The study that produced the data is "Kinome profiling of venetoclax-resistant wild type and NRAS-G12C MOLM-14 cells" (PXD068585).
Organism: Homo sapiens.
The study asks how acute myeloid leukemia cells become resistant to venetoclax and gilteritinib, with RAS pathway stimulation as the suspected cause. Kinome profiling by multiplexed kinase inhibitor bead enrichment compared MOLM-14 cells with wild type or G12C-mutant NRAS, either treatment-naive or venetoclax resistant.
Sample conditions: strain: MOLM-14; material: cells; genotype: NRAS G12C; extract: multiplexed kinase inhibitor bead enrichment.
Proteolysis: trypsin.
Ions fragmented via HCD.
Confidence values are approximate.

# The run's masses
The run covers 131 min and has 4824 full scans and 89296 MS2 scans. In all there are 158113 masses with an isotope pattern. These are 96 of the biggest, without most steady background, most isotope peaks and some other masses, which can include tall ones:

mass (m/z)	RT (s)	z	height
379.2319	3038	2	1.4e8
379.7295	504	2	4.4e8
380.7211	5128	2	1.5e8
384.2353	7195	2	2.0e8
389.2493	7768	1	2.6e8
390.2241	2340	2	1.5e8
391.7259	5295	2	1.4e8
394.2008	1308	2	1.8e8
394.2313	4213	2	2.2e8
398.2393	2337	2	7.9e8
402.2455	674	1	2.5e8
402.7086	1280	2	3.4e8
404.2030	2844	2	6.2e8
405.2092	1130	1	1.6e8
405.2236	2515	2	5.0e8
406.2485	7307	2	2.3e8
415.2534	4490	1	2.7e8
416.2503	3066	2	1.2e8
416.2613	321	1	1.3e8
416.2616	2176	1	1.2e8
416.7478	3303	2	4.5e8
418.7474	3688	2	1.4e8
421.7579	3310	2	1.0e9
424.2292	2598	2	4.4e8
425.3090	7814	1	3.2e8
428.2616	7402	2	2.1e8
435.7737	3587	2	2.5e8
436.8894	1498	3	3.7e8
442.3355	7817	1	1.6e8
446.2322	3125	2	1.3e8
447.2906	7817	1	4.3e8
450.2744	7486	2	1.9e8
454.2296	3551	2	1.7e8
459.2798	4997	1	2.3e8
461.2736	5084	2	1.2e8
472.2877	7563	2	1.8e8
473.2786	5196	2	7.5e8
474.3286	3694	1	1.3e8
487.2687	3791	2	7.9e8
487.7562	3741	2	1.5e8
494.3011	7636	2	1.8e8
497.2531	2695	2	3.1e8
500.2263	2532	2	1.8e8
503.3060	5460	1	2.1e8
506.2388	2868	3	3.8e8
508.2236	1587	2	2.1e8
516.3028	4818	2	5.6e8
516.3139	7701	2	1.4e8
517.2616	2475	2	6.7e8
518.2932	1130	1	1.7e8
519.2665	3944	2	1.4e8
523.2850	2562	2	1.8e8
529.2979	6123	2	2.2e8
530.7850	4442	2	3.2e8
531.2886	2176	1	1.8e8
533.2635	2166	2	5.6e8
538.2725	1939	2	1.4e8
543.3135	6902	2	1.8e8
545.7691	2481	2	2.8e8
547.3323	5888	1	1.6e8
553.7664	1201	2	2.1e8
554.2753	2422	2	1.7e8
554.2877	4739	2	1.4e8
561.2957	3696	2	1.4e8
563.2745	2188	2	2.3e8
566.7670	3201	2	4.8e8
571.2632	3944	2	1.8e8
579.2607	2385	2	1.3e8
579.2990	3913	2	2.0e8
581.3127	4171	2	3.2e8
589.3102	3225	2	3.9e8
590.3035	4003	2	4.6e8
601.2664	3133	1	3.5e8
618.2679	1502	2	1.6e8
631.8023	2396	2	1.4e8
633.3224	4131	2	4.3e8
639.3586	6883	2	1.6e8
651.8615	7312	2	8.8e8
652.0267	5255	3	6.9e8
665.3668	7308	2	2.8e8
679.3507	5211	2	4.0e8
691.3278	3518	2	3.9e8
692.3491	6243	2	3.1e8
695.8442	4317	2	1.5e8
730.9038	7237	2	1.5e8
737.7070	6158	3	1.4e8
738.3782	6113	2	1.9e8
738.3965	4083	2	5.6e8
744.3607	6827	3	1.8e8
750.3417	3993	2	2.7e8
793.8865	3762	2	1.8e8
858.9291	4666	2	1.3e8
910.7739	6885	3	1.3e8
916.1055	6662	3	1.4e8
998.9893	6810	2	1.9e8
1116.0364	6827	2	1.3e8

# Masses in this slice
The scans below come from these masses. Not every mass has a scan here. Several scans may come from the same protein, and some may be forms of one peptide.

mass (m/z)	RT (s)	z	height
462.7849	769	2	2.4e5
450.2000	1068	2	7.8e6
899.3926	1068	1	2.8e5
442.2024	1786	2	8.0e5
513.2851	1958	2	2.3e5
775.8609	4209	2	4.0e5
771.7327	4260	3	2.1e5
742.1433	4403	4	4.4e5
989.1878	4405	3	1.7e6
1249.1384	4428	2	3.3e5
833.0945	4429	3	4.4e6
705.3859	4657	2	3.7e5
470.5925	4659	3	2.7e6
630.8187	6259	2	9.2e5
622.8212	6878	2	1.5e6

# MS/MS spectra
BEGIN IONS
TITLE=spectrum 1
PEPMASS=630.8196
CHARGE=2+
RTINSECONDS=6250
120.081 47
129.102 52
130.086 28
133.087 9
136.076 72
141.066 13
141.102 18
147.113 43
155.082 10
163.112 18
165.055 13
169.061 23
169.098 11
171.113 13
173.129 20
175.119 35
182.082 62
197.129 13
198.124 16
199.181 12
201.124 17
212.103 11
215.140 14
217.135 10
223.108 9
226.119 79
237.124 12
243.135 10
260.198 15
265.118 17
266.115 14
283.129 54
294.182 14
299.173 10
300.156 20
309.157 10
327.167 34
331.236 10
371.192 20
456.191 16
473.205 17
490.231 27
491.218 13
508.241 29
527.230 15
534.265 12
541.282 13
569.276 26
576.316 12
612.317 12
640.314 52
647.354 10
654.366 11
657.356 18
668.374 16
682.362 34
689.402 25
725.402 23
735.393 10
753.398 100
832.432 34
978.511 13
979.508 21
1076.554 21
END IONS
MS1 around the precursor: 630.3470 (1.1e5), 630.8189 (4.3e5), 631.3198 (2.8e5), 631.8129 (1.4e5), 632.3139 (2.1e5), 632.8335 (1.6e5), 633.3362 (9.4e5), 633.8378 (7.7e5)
Annotated peaks: 753.398 (b8), 226.119 (b3), 136.076 (imm Y), 182.082 (y1), 283.129 (y2), 640.314 (b7), 327.167 (internal PQT), 508.241 (y4), 490.231 (y4-H2O), 569.276 (internal PGGPM[+15.9949]L), 689.402 (b8-CH4SO), 725.402 (a8), 141.102 (a2), 265.118 (y2-H2O), 456.191 (internal PGGPM[+15.9949]), 198.124 (a3), 527.230 (b6), 978.511 (b10), 491.218 (y4-NH3), 612.317 (a7), 576.316 (b7-CH4SO), 212.103 (internal PGG), 169.098 (b2), 735.393 (b8-H2O), 155.082 (internal PG), 309.157 (internal PGGP)
Best match: APGGPM[+15.9949]LLPQTY
Assignment confidence: highly likely
Protein: Spliceosome associated factor 3, U4/U6 recycling protein (SART3, Q15020)

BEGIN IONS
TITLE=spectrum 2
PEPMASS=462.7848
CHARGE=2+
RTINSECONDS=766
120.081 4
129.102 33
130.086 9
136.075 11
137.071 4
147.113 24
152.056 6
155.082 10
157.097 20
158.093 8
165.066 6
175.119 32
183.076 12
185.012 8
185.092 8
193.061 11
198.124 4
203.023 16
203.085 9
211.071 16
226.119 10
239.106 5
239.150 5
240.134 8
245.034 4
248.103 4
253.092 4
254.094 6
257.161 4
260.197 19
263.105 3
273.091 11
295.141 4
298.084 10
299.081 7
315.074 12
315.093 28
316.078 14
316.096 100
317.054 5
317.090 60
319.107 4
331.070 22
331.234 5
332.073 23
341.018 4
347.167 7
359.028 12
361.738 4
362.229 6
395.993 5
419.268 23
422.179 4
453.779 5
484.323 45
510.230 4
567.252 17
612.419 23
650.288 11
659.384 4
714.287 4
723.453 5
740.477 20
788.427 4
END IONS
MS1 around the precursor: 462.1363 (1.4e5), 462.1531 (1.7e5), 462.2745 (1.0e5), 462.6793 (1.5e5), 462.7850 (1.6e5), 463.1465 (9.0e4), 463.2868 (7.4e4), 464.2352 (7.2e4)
Annotated peaks: 484.323 (y4), 175.119 (y1), 419.268 (y7^2), 612.419 (y5), 740.477 (y6), 157.097 (a2), 185.092 (b2), 158.093 (y1-NH3), 362.229 (y6-NH3^2), 453.779 (prec-H2O^2), 723.453 (y6-NH3), 295.141 (b3-H2O), 257.161 (y2-NH3)
Best match: SPQKPIVR
Assignment confidence: almost certain
Protein: Serine/threonine-protein kinase B-raf (BRAF, P15056)

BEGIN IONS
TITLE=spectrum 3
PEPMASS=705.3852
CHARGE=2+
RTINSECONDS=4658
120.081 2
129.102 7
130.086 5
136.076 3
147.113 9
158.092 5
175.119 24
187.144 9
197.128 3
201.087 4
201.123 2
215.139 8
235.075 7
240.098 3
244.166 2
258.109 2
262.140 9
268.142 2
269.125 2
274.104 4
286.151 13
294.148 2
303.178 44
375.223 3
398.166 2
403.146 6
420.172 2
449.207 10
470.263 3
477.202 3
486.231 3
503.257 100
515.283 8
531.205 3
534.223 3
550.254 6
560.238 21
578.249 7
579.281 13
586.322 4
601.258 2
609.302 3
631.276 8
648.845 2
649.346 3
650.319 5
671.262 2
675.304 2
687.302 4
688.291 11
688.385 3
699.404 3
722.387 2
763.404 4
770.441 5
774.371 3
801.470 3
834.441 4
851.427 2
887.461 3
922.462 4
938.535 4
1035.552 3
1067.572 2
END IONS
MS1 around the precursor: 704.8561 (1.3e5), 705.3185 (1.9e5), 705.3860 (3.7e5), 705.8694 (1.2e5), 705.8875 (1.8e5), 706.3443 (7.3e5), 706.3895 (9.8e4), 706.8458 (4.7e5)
Annotated peaks: 147.113 (y1), 187.144 (a2), 262.140 (y2), 215.139 (b2), 129.102 (y1-H2O), 130.086 (y1-NH3), 922.462 (b8), 938.535 (y8), 375.223 (y3), 1035.552 (b9), 197.128 (b2-H2O), 688.385 (y6), 649.346 (y11^2+i), 609.302 (b5), 801.470 (y7), 648.845 (y11^2), 1067.572 (y9), 722.387 (b6), 851.427 (b7)
Best match: LTQEHIEALLDK
Assignment confidence: almost certain
Protein: Serine/threonine-protein kinase B-raf (BRAF, P15056)

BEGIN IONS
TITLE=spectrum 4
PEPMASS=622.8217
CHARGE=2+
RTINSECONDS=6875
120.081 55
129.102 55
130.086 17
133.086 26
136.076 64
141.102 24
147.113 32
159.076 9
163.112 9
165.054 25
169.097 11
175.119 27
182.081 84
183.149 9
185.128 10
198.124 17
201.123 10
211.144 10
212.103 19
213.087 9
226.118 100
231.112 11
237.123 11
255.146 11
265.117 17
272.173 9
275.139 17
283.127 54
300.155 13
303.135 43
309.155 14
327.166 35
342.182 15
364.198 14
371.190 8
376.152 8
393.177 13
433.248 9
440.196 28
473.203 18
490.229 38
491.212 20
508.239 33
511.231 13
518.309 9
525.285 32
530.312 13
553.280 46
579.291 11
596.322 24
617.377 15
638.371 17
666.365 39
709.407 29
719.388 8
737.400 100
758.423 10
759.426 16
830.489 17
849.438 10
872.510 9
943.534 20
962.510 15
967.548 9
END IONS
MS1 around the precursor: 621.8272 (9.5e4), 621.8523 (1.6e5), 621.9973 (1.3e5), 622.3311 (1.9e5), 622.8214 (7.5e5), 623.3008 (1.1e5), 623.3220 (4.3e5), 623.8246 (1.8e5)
Relative to scan 1, the neutral mass is about 16.00 Da lighter. Shared peaks include scan 1's b2, b3, y1, y2 and y4. Moved by the same mass: scan 1's b6 to 511.231, b8 to 737.400, b10 to 962.510.
Annotated peaks: 226.118 (b3), 737.400 (b8), 182.081 (y1), 136.076 (imm Y), 283.127 (y2), 553.280 (internal PGGPML), 490.229 (y4-H2O), 327.166 (internal PQT), 508.239 (y4), 709.407 (a8), 440.196 (internal PGGPM), 141.102 (a2), 491.212 (y4-NH3), 212.103 (internal PGG), 198.124 (a3), 265.117 (y2-H2O), 342.182 (internal PML), 962.510 (b10), 309.155 (internal PGGP), 393.177 (y3-H2O), 511.231 (b6), 169.097 (b2), 211.144 (internal LP), 183.149 (internal LP-CO), 719.388 (b8-H2O)
Best match: APGGPMLLPQTY
Assignment confidence: almost certain
Protein: Spliceosome associated factor 3, U4/U6 recycling protein (SART3, Q15020)

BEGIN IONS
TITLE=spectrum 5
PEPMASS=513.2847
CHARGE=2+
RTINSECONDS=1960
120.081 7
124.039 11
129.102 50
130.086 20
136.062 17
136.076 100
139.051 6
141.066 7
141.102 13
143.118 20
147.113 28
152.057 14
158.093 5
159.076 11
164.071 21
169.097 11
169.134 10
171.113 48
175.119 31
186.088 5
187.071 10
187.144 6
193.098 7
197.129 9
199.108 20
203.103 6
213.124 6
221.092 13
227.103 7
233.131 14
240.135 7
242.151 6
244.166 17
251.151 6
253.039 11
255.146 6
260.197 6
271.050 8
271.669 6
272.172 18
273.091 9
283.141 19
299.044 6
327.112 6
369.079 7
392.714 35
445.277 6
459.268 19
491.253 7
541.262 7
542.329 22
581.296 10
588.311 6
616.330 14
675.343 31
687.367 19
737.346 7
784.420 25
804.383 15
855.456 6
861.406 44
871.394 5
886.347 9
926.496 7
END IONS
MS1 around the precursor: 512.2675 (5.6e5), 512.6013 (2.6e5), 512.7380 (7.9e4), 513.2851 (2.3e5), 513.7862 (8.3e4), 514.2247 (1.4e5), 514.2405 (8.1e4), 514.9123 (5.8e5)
Annotated peaks: 129.102 (y1-H2O), 171.113 (b2), 392.714 (y8^2), 147.113 (y1), 784.420 (y8), 143.118 (a2), 130.086 (y1-NH3), 687.367 (y7), 244.166 (y2), 616.330 (y6), 926.496 (y10), 240.135 (internal AAP), 541.262 (internal PAATEA), 855.456 (y9), 242.151 (b3)
Best match: VAAPAATEAPK
Assignment confidence: almost certain
Protein: Spliceosome associated factor 3, U4/U6 recycling protein (SART3, Q15020)

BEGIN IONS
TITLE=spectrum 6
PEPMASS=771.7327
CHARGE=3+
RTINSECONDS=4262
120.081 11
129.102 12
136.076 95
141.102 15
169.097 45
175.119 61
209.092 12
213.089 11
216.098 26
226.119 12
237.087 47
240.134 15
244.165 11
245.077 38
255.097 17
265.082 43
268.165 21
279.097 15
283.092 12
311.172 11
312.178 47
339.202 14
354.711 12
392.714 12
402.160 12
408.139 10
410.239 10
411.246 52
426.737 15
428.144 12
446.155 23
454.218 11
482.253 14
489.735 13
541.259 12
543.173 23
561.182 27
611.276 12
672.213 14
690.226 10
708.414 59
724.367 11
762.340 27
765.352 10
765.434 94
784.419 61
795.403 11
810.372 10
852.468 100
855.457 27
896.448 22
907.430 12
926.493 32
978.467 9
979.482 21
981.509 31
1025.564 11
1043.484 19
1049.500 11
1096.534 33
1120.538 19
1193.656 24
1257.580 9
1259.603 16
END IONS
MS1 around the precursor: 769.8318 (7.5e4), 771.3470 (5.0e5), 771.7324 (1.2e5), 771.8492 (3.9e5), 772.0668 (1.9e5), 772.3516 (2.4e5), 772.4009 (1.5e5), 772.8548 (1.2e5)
Relative to scan 5, this peptide measures about 1287.62 Da heavier. The peaks in common include that scan's y2, y8, y8^2, y9 and y10.
Annotated peaks: 784.419 (y8), 926.493 (y10), 855.457 (y9), 1193.656 (y13), 1120.538 (b13), 392.714 (y8^2), 907.430 (b10), 129.102 (y1-H2O), 1025.564 (y11), 1049.500 (b12), 244.165 (y2), 311.172 (b4), 810.372 (b9), 978.467 (b11)
Best match: AAAPQAENGPAAAPAVAAPAATEAPK
Assignment confidence: highly likely
Protein: Spliceosome associated factor 3, U4/U6 recycling protein (SART3, Q15020)

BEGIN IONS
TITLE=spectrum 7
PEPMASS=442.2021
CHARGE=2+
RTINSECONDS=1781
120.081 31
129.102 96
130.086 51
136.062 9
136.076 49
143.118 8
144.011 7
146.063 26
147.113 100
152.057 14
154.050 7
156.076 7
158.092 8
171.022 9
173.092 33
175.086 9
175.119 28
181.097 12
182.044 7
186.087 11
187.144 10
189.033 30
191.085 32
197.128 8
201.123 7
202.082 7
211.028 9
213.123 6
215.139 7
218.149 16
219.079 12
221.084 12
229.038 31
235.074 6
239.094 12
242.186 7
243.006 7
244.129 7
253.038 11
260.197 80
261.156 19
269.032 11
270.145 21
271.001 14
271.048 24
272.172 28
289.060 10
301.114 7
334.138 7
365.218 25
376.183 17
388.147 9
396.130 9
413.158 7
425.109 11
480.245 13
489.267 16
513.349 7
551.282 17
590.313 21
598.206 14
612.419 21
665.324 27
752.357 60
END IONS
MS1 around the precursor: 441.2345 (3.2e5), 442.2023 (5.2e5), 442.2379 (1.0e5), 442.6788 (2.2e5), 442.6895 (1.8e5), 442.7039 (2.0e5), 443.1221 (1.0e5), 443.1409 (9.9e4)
Annotated peaks: 147.113 (y1), 129.102 (y1-H2O), 752.357 (y7), 130.086 (y1-NH3), 191.085 (a2), 120.081 (imm F), 665.324 (y6), 365.218 (y3), 551.282 (y5), 218.149 (y2), 480.245 (y4), 219.079 (b2), 388.147 (internal SNAD), 334.138 (internal ADF), 201.123 (y2-NH3), 301.114 (internal NAD)
Best match: MSNADFAK
Assignment confidence: almost certain
Protein: Spliceosome associated factor 3, U4/U6 recycling protein (SART3, Q15020)

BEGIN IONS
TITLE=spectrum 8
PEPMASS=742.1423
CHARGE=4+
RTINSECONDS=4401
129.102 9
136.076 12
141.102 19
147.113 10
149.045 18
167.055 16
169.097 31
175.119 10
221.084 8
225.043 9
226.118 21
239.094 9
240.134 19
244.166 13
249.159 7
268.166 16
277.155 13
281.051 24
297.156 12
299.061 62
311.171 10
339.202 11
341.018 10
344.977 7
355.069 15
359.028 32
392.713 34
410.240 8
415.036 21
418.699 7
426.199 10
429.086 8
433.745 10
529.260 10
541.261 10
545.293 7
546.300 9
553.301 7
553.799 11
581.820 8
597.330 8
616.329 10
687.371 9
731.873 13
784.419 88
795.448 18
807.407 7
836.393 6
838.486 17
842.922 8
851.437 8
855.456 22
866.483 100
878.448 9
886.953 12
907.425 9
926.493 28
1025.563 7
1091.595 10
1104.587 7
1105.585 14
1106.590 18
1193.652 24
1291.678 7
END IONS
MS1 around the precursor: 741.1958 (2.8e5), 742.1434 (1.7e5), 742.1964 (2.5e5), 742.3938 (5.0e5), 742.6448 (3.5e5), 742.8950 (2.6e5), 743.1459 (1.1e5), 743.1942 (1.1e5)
Relative to scan 6, this peptide measures about 652.36 Da heavier. Recurring here: scan 6's y2, y8, y8^2, y9, y10, y11 and y13.
Annotated peaks: 866.483 (b9), 784.419 (y8), 392.713 (y8^2), 169.097 (internal AP), 926.493 (y10), 1193.652 (y13), 855.456 (y9), 226.118 (internal PQ), 240.134 (internal AAP), 141.102 (internal AP-CO), 795.448 (b8), 838.486 (a9), 268.166 (internal PAV), 244.166 (y2), 731.873 (b15^2), 297.156 (internal APQ), 886.953 (b19^2), 339.202 (internal APAV), 541.261 (internal PAATEA), 311.171 (internal AAAP), 147.113 (y1), 426.199 (internal PQAE), 433.745 (b9^2), 1091.595 (b11), 616.329 (y6), 687.371 (y7), 878.448 (b19-NH3^2), 546.300 (b11^2), 129.102 (y1-H2O), 410.240 (internal PAVAA), 581.820 (b12^2), 842.922 (b18-NH3^2), 851.437 (b18^2), 597.330 (y13^2), 1025.563 (y11), 807.407 (b17-NH3^2), 545.293 (y5), 1291.678 (b13)
Best match: ALQRPSAAAPQAENGPAAAPAVAAPAATEAPK
Assignment confidence: almost certain
Protein: Spliceosome associated factor 3, U4/U6 recycling protein (SART3, Q15020)

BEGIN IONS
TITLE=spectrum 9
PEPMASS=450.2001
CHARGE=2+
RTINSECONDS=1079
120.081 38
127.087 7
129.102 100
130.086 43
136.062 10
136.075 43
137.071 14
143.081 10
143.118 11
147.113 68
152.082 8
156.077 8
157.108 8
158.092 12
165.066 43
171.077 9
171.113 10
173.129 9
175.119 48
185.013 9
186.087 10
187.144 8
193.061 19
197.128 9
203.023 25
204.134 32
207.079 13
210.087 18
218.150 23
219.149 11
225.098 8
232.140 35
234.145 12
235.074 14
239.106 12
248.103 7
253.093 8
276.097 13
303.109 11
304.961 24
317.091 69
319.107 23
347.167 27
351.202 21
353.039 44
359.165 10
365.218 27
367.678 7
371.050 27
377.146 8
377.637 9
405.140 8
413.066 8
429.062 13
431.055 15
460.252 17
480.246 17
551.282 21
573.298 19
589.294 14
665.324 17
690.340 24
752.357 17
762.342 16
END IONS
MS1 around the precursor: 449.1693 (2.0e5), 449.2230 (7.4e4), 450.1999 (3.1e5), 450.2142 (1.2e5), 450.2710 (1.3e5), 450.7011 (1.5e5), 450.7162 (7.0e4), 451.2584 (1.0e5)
Compared with scan 7, this peptide measures about 16.00 Da heavier. The peaks in common include scan 7's y1, y2, y3, y4, y5, y6 and y7. Shifted by that mass: scan 7's b2 to 235.074.
Annotated peaks: 129.102 (y1-H2O), 147.113 (y1), 130.086 (y1-NH3), 120.081 (imm F), 365.218 (y3), 218.150 (y2), 551.282 (y5), 480.246 (y4), 665.324 (y6), 752.357 (y7), 235.074 (b2), 207.079 (a2), 171.077 (b2-CH4SO), 367.678 (y7-H2O^2)
Best match: M[+15.9949]SNADFAK
Assignment confidence: almost certain
Protein: Spliceosome associated factor 3, U4/U6 recycling protein (SART3, Q15020)

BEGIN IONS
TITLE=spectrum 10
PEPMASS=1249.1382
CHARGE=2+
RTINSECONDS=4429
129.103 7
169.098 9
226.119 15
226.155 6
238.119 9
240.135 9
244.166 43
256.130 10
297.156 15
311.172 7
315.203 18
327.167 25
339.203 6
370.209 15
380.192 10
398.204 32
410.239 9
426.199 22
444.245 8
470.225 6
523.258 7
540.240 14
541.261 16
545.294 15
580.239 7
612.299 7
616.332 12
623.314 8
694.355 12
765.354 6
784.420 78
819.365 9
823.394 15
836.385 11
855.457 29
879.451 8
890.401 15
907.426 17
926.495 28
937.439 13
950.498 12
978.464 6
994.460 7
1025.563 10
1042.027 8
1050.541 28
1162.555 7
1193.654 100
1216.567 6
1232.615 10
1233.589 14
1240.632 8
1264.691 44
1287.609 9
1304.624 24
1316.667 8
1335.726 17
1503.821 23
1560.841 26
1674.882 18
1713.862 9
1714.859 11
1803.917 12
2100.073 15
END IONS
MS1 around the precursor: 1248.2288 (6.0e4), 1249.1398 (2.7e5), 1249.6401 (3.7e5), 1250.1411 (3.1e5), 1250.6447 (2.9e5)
Against scan 6, the neutral mass is about 184.09 Da heavier. Shared peaks include scan 6's y2, y8, y9, y10, y11 and y13. Shifted by that mass: scan 6's b9 to 994.460 (b11 here), b11 to 1162.555 (b13 here), b12 to 1233.589 (b14 here), b13 to 1304.624 (b15 here).
Annotated peaks: 1193.654 (y13), 784.420 (y8), 1264.691 (y14), 244.166 (y2), 398.204 (b5), 855.457 (y9), 926.495 (y10), 1050.541 (y23^2), 1560.841 (y18), 327.167 (b4), 1304.624 (b15), 1503.821 (y17), 426.199 (internal PQAE), 315.203 (y3), 1674.882 (y19), 1335.726 (y15), 541.261 (internal PAATEA), 226.119 (internal PQ), 370.209 (a5), 823.394 (b9), 2100.073 (y23), 545.294 (y5), 297.156 (internal APQ), 1233.589 (b14), 540.240 (internal PQAEN), 937.439 (b10), 616.332 (y6), 694.355 (b8), 1803.917 (y20), 1714.859 (b20+i), 380.192 (b5-H2O), 1025.563 (y11), 256.130 (b3), 240.135 (internal AAP), 410.239 (internal PAVAA), 238.119 (b3-H2O), 169.098 (internal AP), 1287.609 (b15-NH3), 1713.862 (b20), 623.314 (b7), 1042.027 (y23-NH3^2), 1240.632 (prec-NH3^2), 444.245 (y4), 994.460 (b11), 129.103 (y1-H2O), 311.172 (internal AAAP), 1162.555 (b13), 339.203 (internal APAV), 470.225 (internal PAATE), 226.155 (y2-H2O), 1216.567 (b14-NH3)
Best match: PSAAAPQAENGPAAAPAVAAPAATEAPK
Assignment confidence: almost certain
Protein: Spliceosome associated factor 3, U4/U6 recycling protein (SART3, Q15020)

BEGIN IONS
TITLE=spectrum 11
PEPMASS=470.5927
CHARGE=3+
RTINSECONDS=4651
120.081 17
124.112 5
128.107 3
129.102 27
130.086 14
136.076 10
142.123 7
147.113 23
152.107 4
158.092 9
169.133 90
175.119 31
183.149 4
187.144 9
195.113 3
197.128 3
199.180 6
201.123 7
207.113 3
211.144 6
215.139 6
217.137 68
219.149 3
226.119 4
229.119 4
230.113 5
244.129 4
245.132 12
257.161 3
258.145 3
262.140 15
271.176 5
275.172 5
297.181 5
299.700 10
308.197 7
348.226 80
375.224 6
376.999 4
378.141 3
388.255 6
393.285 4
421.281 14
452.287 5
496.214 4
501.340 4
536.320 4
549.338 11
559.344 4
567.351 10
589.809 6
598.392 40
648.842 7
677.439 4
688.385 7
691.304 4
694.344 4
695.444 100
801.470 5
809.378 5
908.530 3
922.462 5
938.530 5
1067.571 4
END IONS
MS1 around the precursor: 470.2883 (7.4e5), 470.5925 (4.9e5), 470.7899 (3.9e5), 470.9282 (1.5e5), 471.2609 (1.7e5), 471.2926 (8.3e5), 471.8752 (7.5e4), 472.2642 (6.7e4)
The same neutral mass as scan 3, in a different charge state and at about the same time. Recurring here: that scan's y1, y2, y3, y6, y7, y8, y9 and y11^2.
Annotated peaks: 129.102 (y1-H2O), 147.113 (y1), 262.140 (y2), 130.086 (y1-NH3), 187.144 (a2), 688.385 (y6), 648.842 (y11^2), 589.809 (y10-NH3^2), 375.224 (y3), 215.139 (b2), 938.530 (y8), 801.470 (y7), 922.462 (b8), 1067.571 (y9), 244.129 (y2-H2O), 559.344 (y5), 197.128 (b2-H2O)
Best match: LTQEHIEALLDK
Assignment confidence: almost certain
Protein: Serine/threonine-protein kinase B-raf (BRAF, P15056)

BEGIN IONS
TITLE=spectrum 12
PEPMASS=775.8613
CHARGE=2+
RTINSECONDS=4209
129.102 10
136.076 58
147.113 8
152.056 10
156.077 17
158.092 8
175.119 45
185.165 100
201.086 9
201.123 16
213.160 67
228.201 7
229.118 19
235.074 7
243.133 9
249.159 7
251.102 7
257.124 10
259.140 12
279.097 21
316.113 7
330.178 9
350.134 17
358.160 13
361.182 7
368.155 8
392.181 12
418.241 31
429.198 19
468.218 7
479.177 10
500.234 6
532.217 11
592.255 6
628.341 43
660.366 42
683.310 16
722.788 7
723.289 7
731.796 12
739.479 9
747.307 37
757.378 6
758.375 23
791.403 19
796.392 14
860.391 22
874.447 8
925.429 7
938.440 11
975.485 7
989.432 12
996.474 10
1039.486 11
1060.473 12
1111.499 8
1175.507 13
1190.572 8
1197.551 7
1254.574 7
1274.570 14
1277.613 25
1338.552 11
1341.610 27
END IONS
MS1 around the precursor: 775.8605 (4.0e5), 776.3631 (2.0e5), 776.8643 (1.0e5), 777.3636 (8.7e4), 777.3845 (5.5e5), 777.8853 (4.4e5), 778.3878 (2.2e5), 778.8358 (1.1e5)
Annotated peaks: 185.165 (a2), 213.160 (b2), 136.076 (imm Y), 747.307 (y6), 860.391 (y7), 429.198 (internal DAEL), 156.077 (y1), 350.134 (internal YDA), 683.310 (y6-CH4SO), 796.392 (y7-CH4SO), 1274.570 (y11-CH4SO), 1175.507 (y10), 989.432 (y8), 392.181 (internal LYD), 1060.473 (y9), 1338.552 (y11), 532.217 (y4), 257.124 (y2), 479.177 (internal YDAE), 996.474 (y9-CH4SO), 1111.499 (y10-CH4SO), 368.155 (y3-NH3), 468.218 (y4-CH4SO), 316.113 (internal DAE)
Best match: VLYDAELSQM[+15.9949]QTH
Assignment confidence: almost certain
Protein: Keratin, type II cytoskeletal 4 (KRT4, P19013) (or a close relative), a common contaminant

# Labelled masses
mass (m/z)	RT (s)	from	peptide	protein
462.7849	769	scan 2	SPQKPIVR	BRAF
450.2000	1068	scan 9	M[+15.9949]SNADFAK	SART3
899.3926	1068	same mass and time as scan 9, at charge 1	M[+15.9949]SNADFAK	SART3
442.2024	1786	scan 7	MSNADFAK	SART3
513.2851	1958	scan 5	VAAPAATEAPK	SART3
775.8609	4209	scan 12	VLYDAELSQM[+15.9949]QTH	KRT4 (or a close relative), a contaminant
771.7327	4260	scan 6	AAAPQAENGPAAAPAVAAPAATEAPK	SART3
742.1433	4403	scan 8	ALQRPSAAAPQAENGPAAAPAVAAPAATEAPK	SART3
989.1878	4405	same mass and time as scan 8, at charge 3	ALQRPSAAAPQAENGPAAAPAVAAPAATEAPK	SART3
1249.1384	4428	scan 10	PSAAAPQAENGPAAAPAVAAPAATEAPK	SART3
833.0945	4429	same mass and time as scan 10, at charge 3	PSAAAPQAENGPAAAPAVAAPAATEAPK	SART3
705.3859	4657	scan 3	LTQEHIEALLDK	BRAF
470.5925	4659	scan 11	LTQEHIEALLDK	BRAF
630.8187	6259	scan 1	APGGPM[+15.9949]LLPQTY	SART3
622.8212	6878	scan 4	APGGPMLLPQTY	SART3

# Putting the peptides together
- Scans 1, 4, 5, 6, 7, 8, 9 and 10: 6 peptides of Spliceosome associated factor 3, U4/U6 recycling protein (SART3, Q15020). These scans cover residues 892-903 and 919-958 of its 963 residues.
- Scans 2, 3 and 11: 2 peptides of Serine/threonine-protein kinase B-raf (BRAF, P15056). These scans cover residues 56-67 and 151-158 of its 766 residues.